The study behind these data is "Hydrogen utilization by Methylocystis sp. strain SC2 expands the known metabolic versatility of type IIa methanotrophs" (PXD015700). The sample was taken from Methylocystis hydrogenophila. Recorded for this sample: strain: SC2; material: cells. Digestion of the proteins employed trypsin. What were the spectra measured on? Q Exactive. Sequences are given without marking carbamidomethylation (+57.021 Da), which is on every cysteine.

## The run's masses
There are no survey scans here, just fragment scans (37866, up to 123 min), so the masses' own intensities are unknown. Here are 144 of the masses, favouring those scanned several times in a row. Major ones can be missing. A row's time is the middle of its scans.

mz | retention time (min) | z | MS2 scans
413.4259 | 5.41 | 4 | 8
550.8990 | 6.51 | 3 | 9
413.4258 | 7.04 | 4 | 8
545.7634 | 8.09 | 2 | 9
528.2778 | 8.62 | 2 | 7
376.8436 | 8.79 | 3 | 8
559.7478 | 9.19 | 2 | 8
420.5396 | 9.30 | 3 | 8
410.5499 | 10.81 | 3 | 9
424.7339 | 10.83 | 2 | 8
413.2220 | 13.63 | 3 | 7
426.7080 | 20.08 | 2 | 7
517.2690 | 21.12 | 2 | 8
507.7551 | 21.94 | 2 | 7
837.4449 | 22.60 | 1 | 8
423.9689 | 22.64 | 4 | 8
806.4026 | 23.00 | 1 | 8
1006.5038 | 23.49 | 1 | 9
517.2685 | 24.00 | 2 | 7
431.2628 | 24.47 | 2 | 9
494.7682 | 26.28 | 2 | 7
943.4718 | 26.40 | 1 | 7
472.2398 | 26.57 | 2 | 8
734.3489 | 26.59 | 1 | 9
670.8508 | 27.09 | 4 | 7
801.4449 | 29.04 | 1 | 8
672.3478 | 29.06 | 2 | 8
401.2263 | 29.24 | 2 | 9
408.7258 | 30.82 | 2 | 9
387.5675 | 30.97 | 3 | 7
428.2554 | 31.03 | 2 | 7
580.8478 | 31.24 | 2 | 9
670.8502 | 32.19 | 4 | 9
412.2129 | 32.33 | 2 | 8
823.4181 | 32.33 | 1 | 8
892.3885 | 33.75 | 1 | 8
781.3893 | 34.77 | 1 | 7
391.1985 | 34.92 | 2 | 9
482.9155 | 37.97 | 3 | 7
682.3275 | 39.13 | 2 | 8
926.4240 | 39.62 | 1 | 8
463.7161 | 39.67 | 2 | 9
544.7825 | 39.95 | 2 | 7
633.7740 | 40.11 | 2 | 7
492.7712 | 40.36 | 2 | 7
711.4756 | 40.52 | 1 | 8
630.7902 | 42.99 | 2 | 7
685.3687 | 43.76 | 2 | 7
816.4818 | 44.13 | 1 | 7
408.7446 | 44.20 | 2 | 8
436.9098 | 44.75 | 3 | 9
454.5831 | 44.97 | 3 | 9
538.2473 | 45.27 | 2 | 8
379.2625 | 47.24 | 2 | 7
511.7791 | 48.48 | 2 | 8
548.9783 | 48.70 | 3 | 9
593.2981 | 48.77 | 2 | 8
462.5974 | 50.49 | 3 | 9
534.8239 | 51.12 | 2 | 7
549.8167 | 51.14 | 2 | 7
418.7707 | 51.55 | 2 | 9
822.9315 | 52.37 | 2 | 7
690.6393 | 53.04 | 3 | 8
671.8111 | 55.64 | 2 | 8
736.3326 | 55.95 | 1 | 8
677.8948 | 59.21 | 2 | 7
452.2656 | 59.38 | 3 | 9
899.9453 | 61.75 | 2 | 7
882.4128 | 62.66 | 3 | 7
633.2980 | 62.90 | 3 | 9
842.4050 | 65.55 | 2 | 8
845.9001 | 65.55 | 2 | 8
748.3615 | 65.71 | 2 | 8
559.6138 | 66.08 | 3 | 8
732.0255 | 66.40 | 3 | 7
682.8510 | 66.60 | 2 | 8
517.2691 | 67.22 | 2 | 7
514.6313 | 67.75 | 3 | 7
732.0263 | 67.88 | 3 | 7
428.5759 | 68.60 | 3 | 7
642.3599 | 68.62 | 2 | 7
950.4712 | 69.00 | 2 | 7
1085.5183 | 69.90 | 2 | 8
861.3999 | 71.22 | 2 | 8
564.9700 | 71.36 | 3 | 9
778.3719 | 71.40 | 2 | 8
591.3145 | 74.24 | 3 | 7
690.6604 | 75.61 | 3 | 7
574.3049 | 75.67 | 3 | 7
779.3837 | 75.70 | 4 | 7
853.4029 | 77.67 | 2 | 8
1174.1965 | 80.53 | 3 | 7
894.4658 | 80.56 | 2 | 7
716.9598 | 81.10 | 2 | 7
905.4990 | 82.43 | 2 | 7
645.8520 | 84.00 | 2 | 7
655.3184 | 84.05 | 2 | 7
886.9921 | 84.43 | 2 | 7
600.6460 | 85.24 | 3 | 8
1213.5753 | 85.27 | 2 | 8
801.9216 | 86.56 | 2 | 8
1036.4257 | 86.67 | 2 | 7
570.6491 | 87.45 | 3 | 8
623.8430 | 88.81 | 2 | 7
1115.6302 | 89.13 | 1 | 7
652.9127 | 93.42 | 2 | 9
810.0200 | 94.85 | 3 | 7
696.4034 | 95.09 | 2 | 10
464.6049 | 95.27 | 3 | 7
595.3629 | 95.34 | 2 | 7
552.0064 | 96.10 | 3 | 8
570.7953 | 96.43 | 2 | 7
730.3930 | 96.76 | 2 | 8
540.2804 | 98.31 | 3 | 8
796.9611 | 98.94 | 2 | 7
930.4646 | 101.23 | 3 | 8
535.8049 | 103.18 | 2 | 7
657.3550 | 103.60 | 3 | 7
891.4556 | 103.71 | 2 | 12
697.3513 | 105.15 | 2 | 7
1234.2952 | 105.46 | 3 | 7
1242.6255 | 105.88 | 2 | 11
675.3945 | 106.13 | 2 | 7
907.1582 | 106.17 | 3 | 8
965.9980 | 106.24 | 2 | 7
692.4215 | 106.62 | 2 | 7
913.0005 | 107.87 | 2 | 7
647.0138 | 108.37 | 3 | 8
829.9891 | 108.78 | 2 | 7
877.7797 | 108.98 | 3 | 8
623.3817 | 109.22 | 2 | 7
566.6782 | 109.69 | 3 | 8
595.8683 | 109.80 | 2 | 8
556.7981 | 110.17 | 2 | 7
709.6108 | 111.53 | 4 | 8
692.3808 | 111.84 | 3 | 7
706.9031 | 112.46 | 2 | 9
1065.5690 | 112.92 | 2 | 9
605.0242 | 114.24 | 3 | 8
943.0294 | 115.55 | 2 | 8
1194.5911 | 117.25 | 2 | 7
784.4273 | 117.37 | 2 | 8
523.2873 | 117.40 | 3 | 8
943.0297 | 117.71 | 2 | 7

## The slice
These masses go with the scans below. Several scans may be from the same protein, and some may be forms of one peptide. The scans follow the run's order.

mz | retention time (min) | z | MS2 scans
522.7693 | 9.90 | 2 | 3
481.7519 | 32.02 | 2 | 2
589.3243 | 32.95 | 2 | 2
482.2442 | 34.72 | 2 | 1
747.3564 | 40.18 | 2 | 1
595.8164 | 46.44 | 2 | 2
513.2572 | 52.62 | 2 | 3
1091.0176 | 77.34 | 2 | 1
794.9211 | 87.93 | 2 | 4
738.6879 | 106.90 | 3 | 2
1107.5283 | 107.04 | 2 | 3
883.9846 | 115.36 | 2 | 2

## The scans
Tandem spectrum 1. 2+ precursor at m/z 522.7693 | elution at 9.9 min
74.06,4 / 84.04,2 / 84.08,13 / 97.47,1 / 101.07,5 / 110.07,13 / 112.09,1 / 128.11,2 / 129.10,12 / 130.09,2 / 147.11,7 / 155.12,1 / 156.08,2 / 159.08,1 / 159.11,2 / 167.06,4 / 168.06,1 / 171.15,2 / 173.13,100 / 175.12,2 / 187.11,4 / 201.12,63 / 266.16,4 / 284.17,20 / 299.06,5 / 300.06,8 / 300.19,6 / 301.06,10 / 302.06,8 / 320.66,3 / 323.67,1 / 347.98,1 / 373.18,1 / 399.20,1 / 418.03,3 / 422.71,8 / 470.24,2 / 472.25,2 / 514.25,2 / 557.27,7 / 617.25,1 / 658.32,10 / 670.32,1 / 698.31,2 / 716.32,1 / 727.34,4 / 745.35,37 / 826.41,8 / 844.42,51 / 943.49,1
Match: TVVSTSADHK (confidence 0.99)
Fragment assignments: 74.06 = a1, 84.08 = Imm-K-NH3, 110.07 = Imm-H, 129.10 = y1-H2O, 130.09 = y1-NH3, 147.11 = y1, 159.08 = int SA, 159.11 = int VS-CO, 173.13 = a2, 187.11 = int VS, 201.12 = b2, 266.16 = y2-H2O, 284.17 = y2, 300.19 = b3, 320.66 = y6-H2O^2, 373.18 = y7^2, 399.20 = y3, 422.71 = y8^2, 470.24 = y4, 472.25 = y9^2, 514.25 = precursor-NH3^2, 557.27 = y5, 658.32 = y6, 727.34 = y7-H2O, 745.35 = y7, 826.41 = y8-H2O, 844.42 = y8, 943.49 = y9

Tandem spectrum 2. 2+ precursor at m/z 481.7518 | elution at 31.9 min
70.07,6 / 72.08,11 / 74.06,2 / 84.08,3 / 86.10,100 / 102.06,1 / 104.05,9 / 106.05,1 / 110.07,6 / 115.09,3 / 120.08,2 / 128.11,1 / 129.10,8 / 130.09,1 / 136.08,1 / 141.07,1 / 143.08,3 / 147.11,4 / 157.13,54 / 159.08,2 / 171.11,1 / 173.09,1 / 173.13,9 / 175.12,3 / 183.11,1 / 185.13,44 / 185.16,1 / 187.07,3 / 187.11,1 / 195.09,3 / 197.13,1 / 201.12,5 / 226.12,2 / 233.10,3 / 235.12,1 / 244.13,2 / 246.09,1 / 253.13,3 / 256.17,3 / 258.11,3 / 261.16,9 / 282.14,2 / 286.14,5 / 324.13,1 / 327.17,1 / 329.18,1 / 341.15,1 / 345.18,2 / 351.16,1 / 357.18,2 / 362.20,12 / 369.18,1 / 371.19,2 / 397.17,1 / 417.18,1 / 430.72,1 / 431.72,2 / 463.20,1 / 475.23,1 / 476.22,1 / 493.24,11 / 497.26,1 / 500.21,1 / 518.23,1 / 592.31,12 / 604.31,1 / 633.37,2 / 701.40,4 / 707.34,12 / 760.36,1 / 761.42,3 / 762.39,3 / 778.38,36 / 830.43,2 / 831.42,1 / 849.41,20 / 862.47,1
Match: LAADVMTNK (confidence 0.99)
Fragment assignments: 72.08 = Imm-V, 74.06 = Imm-T, 84.08 = Imm-K-NH3, 86.10 = Imm-L/I, 104.05 = Imm-M, 115.09 = int AA-CO, 129.10 = y1-H2O, 130.09 = y1-NH3, 143.08 = int AA, 147.11 = y1, 157.13 = a2, 159.08 = int AD-CO, 185.13 = b2, 187.07 = int AD, 233.10 = int MT, 244.13 = y2-NH3, 256.17 = b3, 258.11 = int AAD, 261.16 = y2, 286.14 = int ADV, 345.18 = y3-NH3, 357.18 = int AADV, 362.20 = y3, 371.19 = b4, 417.18 = int ADVM, 475.23 = y4-H2O, 476.22 = y4-NH3, 493.24 = y4, 592.31 = y5, 707.34 = y6, 760.36 = y7-H2O, 778.38 = y7, 849.41 = y8

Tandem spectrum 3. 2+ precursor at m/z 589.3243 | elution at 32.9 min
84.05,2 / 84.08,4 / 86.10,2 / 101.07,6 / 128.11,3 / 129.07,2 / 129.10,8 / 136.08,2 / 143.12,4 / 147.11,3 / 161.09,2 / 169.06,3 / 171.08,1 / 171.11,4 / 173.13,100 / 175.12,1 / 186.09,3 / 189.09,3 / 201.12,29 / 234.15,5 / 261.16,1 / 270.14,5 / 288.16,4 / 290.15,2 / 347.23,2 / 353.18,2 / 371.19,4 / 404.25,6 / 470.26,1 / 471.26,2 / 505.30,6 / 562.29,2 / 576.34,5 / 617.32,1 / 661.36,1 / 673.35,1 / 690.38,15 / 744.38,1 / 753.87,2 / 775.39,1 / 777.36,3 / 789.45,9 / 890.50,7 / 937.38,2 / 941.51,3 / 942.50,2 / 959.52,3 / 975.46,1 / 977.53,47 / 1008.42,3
Match: TVSTVNATGLSK (confidence 0.99)
Fragment assignments: 84.08 = Imm-K-NH3, 86.10 = Imm-L/I, 129.10 = y1-H2O, 143.12 = int GL-CO, 147.11 = y1, 161.09 = int ST-CO, 171.08 = int ST-H2O, 171.11 = int GL, 173.13 = a2, 186.09 = int NA, 189.09 = int ST, 201.12 = b2, 234.15 = y2, 270.14 = b3-H2O, 288.16 = b3, 347.23 = y3, 371.19 = b4-H2O, 404.25 = y4, 470.26 = b5-H2O, 505.30 = y5, 576.34 = y6, 673.35 = b7, 690.38 = y7, 789.45 = y8, 890.50 = y9, 959.52 = y10-H2O, 977.53 = y10

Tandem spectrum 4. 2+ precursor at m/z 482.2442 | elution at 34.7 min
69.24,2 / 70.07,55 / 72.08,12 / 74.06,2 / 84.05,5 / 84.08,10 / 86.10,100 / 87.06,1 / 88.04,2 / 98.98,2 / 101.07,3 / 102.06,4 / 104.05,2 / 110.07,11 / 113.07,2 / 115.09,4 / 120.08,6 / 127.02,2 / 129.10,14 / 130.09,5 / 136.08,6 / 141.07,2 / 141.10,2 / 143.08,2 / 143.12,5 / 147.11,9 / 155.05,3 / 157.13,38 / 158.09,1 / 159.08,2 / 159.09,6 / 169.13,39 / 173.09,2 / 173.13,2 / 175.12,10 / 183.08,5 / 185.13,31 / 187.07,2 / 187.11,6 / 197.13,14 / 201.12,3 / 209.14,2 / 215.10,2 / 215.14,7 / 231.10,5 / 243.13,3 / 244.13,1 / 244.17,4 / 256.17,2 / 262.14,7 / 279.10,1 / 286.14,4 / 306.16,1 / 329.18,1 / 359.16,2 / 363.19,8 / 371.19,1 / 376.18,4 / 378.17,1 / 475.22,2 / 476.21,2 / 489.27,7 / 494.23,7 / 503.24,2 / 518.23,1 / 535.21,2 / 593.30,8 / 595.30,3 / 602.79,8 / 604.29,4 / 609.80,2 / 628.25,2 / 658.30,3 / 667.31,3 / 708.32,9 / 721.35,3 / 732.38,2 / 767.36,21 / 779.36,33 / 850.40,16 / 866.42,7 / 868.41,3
Relative to scan 2, this peptide measures about 0.98 Da heavier. Shared peaks include scan 2's b2, b3, b4 and y1. Moved by the same mass: scan 2's y2 to 262.14, y3 to 363.19, y4 to 494.23, y5 to 593.30, y6 to 708.32.
Match: LAADVMTN[Deamidated]K (confidence 0.99)
Fragment assignments: 72.08 = Imm-V, 74.06 = Imm-T, 84.08 = Imm-K-NH3, 86.10 = Imm-L/I, 88.04 = Imm-D, 104.05 = Imm-M, 115.09 = int AA-CO, 129.10 = y1-H2O, 130.09 = y1-NH3, 143.08 = int AA, 147.11 = y1, 157.13 = a2, 159.08 = int AD-CO, 185.13 = b2, 187.07 = int AD, 187.11 = int DV-CO, 215.10 = int DV, 244.13 = y2-H2O, 256.17 = b3, 262.14 = y2, 286.14 = int ADV, 363.19 = y3, 371.19 = b4, 476.21 = y4-H2O, 494.23 = y4, 593.30 = y5, 708.32 = y6, 779.36 = y7, 850.40 = y8

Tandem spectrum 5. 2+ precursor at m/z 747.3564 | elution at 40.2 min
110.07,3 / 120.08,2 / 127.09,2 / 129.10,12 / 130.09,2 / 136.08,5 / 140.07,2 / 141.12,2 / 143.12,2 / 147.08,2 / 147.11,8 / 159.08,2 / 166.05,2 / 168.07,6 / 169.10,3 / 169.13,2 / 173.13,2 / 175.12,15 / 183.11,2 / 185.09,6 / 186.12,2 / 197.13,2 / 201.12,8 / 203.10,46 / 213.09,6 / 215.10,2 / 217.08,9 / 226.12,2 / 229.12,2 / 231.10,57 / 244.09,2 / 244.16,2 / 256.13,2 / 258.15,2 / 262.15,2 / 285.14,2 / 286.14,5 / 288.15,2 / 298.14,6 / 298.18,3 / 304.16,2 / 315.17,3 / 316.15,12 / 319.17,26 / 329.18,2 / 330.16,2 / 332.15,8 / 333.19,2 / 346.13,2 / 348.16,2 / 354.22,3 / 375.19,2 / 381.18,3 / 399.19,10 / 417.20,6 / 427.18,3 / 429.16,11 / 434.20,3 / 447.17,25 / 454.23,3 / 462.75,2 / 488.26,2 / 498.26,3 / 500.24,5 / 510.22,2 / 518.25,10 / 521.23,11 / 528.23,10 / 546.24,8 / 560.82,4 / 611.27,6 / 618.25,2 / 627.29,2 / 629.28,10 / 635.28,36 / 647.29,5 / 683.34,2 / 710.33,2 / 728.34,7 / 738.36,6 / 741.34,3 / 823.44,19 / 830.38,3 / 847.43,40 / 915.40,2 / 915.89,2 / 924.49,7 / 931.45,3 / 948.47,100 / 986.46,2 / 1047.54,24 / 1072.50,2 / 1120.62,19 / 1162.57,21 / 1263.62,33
Match: TETDVTVLNSDGSR (confidence 0.99)
Fragment assignments: 173.13 = int VT-CO, 175.12 = y1, 183.11 = int VT-H2O, 201.12 = int VT, 203.10 = a2, 213.09 = b2-H2O, 215.10 = int DV, 217.08 = int TD, 231.10 = b2, 262.15 = y2, 298.14 = int TDV-H2O, 315.17 = int LNS, 316.15 = int TDV, 319.17 = y3, 332.15 = b3, 346.13 = int ETD, 417.20 = int TDVT, 429.16 = b4-H2O, 434.20 = y4, 447.17 = b4, 518.25 = a5, 521.23 = y5, 528.23 = b5-H2O, 546.24 = b5, 618.25 = y6-NH3, 629.28 = b6-H2O, 635.28 = y6, 647.29 = b6, 728.34 = b7-H2O, 847.43 = y8, 931.45 = y9-NH3, 948.47 = y9, 1047.54 = y10, 1162.57 = y11, 1263.62 = y12

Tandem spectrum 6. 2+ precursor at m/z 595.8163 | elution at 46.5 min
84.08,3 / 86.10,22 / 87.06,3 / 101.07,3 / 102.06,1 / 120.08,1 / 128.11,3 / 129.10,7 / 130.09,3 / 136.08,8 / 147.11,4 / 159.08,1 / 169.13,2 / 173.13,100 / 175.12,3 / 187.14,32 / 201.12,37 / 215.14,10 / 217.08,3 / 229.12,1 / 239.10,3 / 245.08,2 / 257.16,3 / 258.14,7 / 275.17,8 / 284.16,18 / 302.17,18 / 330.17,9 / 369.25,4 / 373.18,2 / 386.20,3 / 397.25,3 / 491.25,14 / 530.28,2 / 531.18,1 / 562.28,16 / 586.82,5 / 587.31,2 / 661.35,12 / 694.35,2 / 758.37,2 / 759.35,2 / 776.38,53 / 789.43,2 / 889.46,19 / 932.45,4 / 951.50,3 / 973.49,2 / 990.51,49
Match: SITIDVASEQK (confidence 0.99)
Fragment assignments: 84.08 = Imm-K-NH3, 86.10 = Imm-L/I, 101.07 = Imm-Q, 102.06 = Imm-E, 129.10 = y1-H2O, 130.09 = y1-NH3, 147.11 = y1, 159.08 = int AS, 173.13 = a2, 187.14 = int IT-CO, 201.12 = b2, 215.14 = int IT, 217.08 = int SE, 229.12 = int ID, 257.16 = y2-H2O, 258.14 = y2-NH3, 275.17 = y2, 284.16 = b3-H2O, 302.17 = b3, 330.17 = int TID, 386.20 = y3-H2O, 397.25 = b4-H2O, 491.25 = y4, 530.28 = b5, 562.28 = y5, 586.82 = precursor-H2O^2, 587.31 = precursor-NH3^2, 661.35 = y6, 758.37 = y7-H2O, 759.35 = y7-NH3, 776.38 = y7, 889.46 = y8, 973.49 = y9-NH3, 990.51 = y9

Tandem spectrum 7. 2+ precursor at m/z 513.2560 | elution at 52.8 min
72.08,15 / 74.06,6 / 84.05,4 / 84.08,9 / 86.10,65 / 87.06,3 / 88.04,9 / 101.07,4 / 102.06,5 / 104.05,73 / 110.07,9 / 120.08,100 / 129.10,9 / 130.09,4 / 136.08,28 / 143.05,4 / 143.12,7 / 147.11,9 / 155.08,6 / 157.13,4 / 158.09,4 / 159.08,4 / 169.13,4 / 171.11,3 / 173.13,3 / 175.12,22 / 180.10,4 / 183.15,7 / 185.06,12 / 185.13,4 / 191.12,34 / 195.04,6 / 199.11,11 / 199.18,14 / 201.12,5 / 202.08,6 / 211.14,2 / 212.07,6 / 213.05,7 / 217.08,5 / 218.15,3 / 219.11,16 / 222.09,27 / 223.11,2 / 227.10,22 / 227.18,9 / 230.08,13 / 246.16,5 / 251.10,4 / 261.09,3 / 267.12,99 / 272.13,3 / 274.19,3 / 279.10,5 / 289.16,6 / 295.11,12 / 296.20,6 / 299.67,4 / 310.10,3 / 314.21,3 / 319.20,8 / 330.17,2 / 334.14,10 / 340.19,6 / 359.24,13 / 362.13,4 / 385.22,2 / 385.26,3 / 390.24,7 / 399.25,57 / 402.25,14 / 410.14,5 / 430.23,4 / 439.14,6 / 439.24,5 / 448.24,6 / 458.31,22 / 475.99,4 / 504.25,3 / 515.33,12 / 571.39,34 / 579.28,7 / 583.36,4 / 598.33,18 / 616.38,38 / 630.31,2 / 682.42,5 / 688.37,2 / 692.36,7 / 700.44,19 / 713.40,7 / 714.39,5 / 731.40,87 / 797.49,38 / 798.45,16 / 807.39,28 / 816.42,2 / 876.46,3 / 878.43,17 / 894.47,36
Match: MYDTLLNR (confidence 0.99)
Fragment assignments: 74.06 = Imm-T, 86.10 = Imm-L/I, 87.06 = Imm-N, 88.04 = Imm-D, 104.05 = Imm-M, 136.08 = Imm-Y, 158.09 = y1-NH3, 175.12 = y1, 267.12 = a2, 272.13 = y2-NH3, 289.16 = y2, 295.11 = b2, 330.17 = int DTL, 385.22 = y3-NH3, 402.25 = y3, 410.14 = b3, 504.25 = precursor-H2O^2, 515.33 = y4, 616.38 = y5, 713.40 = y6-H2O, 731.40 = y6, 876.46 = y7-H2O, 894.47 = y7

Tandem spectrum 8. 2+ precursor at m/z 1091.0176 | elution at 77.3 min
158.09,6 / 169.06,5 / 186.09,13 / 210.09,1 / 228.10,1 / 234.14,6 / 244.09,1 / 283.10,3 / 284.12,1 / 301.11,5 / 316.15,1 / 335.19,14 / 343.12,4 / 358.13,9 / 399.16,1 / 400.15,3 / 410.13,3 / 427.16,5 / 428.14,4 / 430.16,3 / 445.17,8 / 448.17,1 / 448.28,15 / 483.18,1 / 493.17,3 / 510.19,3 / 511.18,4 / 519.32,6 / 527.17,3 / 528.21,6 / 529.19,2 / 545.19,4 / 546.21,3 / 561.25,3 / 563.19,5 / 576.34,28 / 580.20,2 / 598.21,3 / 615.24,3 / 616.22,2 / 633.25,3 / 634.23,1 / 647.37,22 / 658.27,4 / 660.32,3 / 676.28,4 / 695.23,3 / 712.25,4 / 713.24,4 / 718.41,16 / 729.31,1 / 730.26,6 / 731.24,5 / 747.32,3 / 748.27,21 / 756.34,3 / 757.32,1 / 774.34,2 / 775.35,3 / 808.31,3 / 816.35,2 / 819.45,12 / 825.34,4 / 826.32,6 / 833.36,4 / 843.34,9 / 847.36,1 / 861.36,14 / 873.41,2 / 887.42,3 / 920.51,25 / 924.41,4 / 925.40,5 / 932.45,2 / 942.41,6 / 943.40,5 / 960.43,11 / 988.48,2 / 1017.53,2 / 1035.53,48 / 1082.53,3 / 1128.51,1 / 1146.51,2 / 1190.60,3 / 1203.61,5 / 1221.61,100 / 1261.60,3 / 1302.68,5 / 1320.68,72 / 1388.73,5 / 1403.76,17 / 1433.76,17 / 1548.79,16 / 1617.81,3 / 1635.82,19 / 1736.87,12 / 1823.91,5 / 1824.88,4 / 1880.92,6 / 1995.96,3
Match: NADGSTSDIVWDTTAAGALTSK (confidence 0.99)
Fragment assignments: 158.09 = a2, 169.06 = b2-NH3, 186.09 = b2, 234.14 = y2, 244.09 = int ADG, 283.10 = b3-H2O, 301.11 = b3, 316.15 = int SDI, 335.19 = y3, 358.13 = b4, 427.16 = b5-H2O, 428.14 = b5-NH3, 445.17 = b5, 448.28 = y4, 519.32 = y5, 528.21 = b6-H2O, 529.19 = b6-NH3, 546.21 = b6, 576.34 = y6, 615.24 = b7-H2O, 616.22 = b7-NH3, 633.25 = b7, 647.37 = y7, 718.41 = y8, 730.26 = b8-H2O, 731.24 = b8-NH3, 748.27 = b8, 819.45 = y9, 833.36 = a9, 843.34 = b9-H2O, 861.36 = b9, 920.51 = y10, 932.45 = y19-NH3^2, 942.41 = b10-H2O, 943.40 = b10-NH3, 960.43 = b10, 1017.53 = y11-H2O, 1035.53 = y11, 1128.51 = b11-H2O, 1146.51 = b11, 1203.61 = y12-H2O, 1221.61 = y12, 1302.68 = y13-H2O, 1320.68 = y13, 1433.76 = y14, 1548.79 = y15, 1617.81 = y16-H2O, 1635.82 = y16, 1736.87 = y17, 1823.91 = y18, 1880.92 = y19, 1995.96 = y20

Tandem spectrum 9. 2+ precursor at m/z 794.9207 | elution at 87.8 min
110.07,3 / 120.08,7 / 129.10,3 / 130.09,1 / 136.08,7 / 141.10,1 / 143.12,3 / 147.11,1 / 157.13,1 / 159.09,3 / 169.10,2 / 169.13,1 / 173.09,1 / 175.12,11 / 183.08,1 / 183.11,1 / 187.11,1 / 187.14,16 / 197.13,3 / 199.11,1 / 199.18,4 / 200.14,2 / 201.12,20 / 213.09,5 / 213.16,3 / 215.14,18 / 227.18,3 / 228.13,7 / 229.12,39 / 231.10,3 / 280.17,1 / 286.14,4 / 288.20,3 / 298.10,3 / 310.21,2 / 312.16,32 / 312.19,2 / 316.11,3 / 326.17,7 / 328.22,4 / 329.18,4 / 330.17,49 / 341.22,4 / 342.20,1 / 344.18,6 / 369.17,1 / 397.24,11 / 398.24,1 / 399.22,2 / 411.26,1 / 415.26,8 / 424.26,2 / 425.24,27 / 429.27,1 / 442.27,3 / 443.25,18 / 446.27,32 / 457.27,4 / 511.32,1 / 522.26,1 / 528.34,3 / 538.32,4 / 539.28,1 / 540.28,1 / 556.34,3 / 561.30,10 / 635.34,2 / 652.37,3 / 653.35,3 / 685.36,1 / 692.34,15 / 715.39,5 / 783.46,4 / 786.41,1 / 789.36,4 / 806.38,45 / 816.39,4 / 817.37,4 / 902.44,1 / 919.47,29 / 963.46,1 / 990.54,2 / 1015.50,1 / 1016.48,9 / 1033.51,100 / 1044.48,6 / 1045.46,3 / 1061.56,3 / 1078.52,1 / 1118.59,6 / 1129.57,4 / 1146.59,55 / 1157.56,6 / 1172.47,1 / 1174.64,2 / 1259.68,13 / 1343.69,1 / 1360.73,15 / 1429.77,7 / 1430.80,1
Match: VETLINLNMDGTLR (confidence 0.99)
Fragment assignments: 175.12 = y1, 187.14 = int TL-CO, 197.13 = int TL-H2O, 199.18 = int LI-CO, 200.14 = int IN-CO, 201.12 = a2, 213.09 = int ET-H2O, 215.14 = int TL, 227.18 = int LI, 228.13 = int IN, 229.12 = b2, 231.10 = int ET, 288.20 = y2, 310.21 = int TLI-H2O, 312.16 = b3-H2O, 326.17 = int ETL-H2O, 328.22 = int TLI, 330.17 = b3, 341.22 = int LIN, 344.18 = int ETL, 415.26 = a4, 425.24 = b4-H2O, 442.27 = int TLIN, 443.25 = b4, 446.27 = y4, 457.27 = int ETLI, 528.34 = a5, 538.32 = b5-H2O, 556.34 = b5, 561.30 = y5, 652.37 = b6-H2O, 653.35 = b6-NH3, 692.34 = y6, 783.46 = b7, 786.41 = precursor-NH3^2, 789.36 = y7-NH3, 806.38 = y7, 902.44 = y8-NH3, 919.47 = y8, 1015.50 = y9-H2O, 1016.48 = y9-NH3, 1033.51 = y9, 1129.57 = y10-NH3, 1146.59 = y10, 1259.68 = y11, 1343.69 = y12-NH3, 1360.73 = y12

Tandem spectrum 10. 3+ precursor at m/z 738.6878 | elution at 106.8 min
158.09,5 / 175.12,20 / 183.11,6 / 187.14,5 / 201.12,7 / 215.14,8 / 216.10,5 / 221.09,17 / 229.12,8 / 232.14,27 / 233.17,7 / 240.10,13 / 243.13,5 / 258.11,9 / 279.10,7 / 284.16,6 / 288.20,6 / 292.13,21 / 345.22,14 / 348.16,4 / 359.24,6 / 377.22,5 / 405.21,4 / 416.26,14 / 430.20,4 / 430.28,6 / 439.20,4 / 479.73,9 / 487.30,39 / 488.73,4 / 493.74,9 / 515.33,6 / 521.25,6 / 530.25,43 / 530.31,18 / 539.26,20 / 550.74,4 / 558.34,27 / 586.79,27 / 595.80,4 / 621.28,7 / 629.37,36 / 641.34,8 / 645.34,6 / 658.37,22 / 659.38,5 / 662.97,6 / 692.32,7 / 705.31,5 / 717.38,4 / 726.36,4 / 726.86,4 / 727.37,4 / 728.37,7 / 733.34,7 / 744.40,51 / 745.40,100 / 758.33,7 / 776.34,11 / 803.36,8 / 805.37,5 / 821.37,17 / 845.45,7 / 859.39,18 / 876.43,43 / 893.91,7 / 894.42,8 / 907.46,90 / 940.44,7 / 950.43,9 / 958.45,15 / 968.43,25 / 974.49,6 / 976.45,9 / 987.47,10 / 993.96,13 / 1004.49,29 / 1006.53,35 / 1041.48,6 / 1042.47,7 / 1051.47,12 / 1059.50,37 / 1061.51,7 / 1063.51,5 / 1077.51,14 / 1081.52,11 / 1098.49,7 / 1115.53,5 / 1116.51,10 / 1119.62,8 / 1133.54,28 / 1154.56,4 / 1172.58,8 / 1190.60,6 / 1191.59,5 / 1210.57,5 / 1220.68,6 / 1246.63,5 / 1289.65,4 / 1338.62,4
Match: YGALTDAEFIEQMSQNALGR (confidence 0.99)
Fragment assignments: 158.09 = y1-NH3, 175.12 = y1, 221.09 = b2, 232.14 = y2, 292.13 = b3, 345.22 = y3, 348.16 = int AEF, 377.22 = a4, 405.21 = b4, 416.26 = y4, 493.74 = y9-H2O^2, 621.28 = b6, 641.34 = y6-NH3, 658.37 = y6, 692.32 = b7, 728.37 = y7-NH3, 745.40 = y7, 803.36 = b8-H2O, 821.37 = b8, 876.43 = y8, 940.44 = a9, 950.43 = b9-H2O, 968.43 = b9, 987.47 = y9-NH3, 1004.49 = y9, 1063.51 = b10-H2O, 1081.52 = b10, 1115.53 = y10-H2O, 1116.51 = y10-NH3, 1133.54 = y10, 1210.57 = b11, 1246.63 = y11, 1338.62 = b12

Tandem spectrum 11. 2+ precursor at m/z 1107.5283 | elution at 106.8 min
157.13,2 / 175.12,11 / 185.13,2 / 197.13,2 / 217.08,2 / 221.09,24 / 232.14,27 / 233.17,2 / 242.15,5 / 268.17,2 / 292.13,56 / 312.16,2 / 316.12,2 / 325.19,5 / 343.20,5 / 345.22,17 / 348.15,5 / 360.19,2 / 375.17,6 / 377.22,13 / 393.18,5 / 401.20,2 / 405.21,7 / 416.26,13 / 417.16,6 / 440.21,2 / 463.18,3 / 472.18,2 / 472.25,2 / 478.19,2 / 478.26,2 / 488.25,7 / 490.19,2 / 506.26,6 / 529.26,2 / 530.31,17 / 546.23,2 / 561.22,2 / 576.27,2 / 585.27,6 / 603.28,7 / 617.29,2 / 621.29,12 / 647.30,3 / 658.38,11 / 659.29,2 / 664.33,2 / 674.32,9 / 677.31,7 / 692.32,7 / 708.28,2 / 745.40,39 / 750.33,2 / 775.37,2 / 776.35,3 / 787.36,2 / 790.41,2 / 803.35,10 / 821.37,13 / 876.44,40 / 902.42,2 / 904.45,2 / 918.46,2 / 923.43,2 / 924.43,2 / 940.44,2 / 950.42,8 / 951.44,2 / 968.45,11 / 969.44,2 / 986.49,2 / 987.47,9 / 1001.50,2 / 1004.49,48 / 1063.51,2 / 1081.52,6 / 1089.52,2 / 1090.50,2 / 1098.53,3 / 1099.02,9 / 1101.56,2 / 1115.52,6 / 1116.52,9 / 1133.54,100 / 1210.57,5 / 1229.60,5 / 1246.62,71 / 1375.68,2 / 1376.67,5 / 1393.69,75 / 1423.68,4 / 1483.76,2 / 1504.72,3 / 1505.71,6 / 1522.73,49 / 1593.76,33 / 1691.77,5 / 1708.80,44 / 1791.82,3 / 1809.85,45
Same neutral mass as scan 10, at another charge and at about the same time. Recurring here: scan 10's y2, y3, y4, y7, y8, y9, y10 and y11.
Match: YGALTDAEFIEQMSQNALGR (confidence 0.99)
Fragment assignments: 157.13 = int AL-CO, 175.12 = y1, 185.13 = int AL, 217.08 = int TD, 221.09 = b2, 232.14 = y2, 242.15 = int GAL, 292.13 = b3, 316.12 = int DAE, 343.20 = int GALT, 345.22 = y3, 348.15 = int AEF, 377.22 = a4, 401.20 = int ALTD, 405.21 = b4, 416.26 = y4, 417.16 = int TDAE, 463.18 = int DAEF, 488.25 = b5-H2O, 506.26 = b5, 530.31 = y5, 603.28 = b6-H2O, 621.29 = b6, 664.33 = a7, 674.32 = b7-H2O, 692.32 = b7, 745.40 = y7, 803.35 = b8-H2O, 821.37 = b8, 876.44 = y8, 950.42 = b9-H2O, 986.49 = y9-H2O, 987.47 = y9-NH3, 1004.49 = y9, 1063.51 = b10-H2O, 1081.52 = b10, 1098.53 = precursor-H2O^2, 1099.02 = precursor-NH3^2, 1115.52 = y10-H2O, 1116.52 = y10-NH3, 1133.54 = y10, 1210.57 = b11, 1229.60 = y11-NH3, 1246.62 = y11, 1375.68 = y12-H2O, 1376.67 = y12-NH3, 1393.69 = y12, 1504.72 = y13-H2O, 1505.71 = y13-NH3, 1522.73 = y13, 1593.76 = y14, 1691.77 = y15-NH3, 1708.80 = y15, 1791.82 = y16-H2O, 1809.85 = y16

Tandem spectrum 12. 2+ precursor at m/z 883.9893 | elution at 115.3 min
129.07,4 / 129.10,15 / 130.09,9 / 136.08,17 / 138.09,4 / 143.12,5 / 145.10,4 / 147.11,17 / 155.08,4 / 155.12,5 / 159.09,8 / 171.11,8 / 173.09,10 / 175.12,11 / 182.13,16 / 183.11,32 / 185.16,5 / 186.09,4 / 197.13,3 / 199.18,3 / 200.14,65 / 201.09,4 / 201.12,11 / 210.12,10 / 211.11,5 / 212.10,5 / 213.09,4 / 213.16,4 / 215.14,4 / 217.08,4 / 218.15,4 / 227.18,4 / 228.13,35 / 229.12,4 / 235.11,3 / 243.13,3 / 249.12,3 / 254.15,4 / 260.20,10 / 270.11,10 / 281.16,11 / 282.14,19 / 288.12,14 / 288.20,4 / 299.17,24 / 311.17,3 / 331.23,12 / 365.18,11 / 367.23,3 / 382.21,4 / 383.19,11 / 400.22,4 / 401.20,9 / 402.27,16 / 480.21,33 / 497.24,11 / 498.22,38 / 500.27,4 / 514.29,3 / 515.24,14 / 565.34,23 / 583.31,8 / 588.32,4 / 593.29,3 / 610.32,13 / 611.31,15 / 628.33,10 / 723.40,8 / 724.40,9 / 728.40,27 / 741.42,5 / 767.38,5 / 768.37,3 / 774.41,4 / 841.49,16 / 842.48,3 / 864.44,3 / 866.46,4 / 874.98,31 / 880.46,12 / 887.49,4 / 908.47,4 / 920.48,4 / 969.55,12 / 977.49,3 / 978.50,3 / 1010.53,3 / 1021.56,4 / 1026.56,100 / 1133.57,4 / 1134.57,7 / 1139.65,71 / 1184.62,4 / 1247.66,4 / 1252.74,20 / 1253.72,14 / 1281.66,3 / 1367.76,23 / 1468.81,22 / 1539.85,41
Match: QVATDILGQLYYAALK (confidence 0.99)
Fragment assignments: 129.10 = y1-H2O, 130.09 = y1-NH3, 136.08 = Imm-Y, 143.12 = int VA-CO, 145.10 = int AT-CO, 147.11 = y1, 155.08 = int AT-H2O, 171.11 = int VA, 173.09 = int AT, 186.09 = int GQ, 199.18 = int IL-CO, 200.14 = a2, 201.12 = int DI-CO, 210.12 = b2-H2O, 211.11 = b2-NH3, 217.08 = int TD, 227.18 = int IL, 228.13 = b2, 229.12 = int DI, 235.11 = int YA, 260.20 = y2, 270.11 = int ATD-H2O, 281.16 = b3-H2O, 282.14 = b3-NH3, 288.12 = int ATD, 299.17 = b3, 331.23 = y3, 382.21 = b4-H2O, 383.19 = b4-NH3, 400.22 = b4, 401.20 = int ATDI, 402.27 = y4, 497.24 = b5-H2O, 498.22 = b5-NH3, 610.32 = b6-H2O, 611.31 = b6-NH3, 628.33 = b6, 723.40 = b7-H2O, 728.40 = y6, 741.42 = b7, 841.49 = y7, 874.98 = precursor-H2O^2, 969.55 = y8, 1021.56 = b10-H2O, 1026.56 = y9, 1139.65 = y10, 1252.74 = y11, 1367.76 = y12, 1468.81 = y13, 1539.85 = y14

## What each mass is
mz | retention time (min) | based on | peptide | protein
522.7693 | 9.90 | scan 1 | TVVSTSADHK | DUF4214 domain-containing protein (A0A3G8M069)
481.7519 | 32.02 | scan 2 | LAADVMTNK | DUF4214 domain-containing protein (A0A3G8M069)
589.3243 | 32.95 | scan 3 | TVSTVNATGLSK | DUF4214 domain-containing protein (A0A3G8M069)
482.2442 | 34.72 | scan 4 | LAADVMTN[Deamidated]K | DUF4214 domain-containing protein (A0A3G8M069)
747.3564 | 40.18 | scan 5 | TETDVTVLNSDGSR | DUF4214 domain-containing protein (A0A3G8M069)
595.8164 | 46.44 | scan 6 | SITIDVASEQK | DUF4214 domain-containing protein (A0A3G8M069)
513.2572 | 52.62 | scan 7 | MYDTLLNR | DUF4214 domain-containing protein (A0A3G8M069)
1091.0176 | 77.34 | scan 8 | NADGSTSDIVWDTTAAGALTSK | DUF4214 domain-containing protein (A0A3G8M069)
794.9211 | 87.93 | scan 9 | VETLINLNMDGTLR | DUF4214 domain-containing protein (A0A3G8M069)
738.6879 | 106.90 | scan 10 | YGALTDAEFIEQMSQNALGR | DUF4214 domain-containing protein (A0A3G8M069)
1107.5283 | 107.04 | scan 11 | YGALTDAEFIEQMSQNALGR | DUF4214 domain-containing protein (A0A3G8M069)
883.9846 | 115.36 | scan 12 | QVATDILGQLYYAALK | DUF4214 domain-containing protein (A0A3G8M069)

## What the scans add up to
- Scans 1, 2, 3, 4, 5, 6, 7, 8, 9, 10, 11 and 12: 10 peptides of DUF4214 domain-containing protein (EHO51_00090, A0A3G8M069, Methylocystis rosea). These scans cover residues 1055-1064, 1109-1120, 1523-1536, 1651-1664, 1699-1720, 2012-2022, 2030-2037, 2065-2073, 2098-2117 and 2180-2195 of its 2553 residues.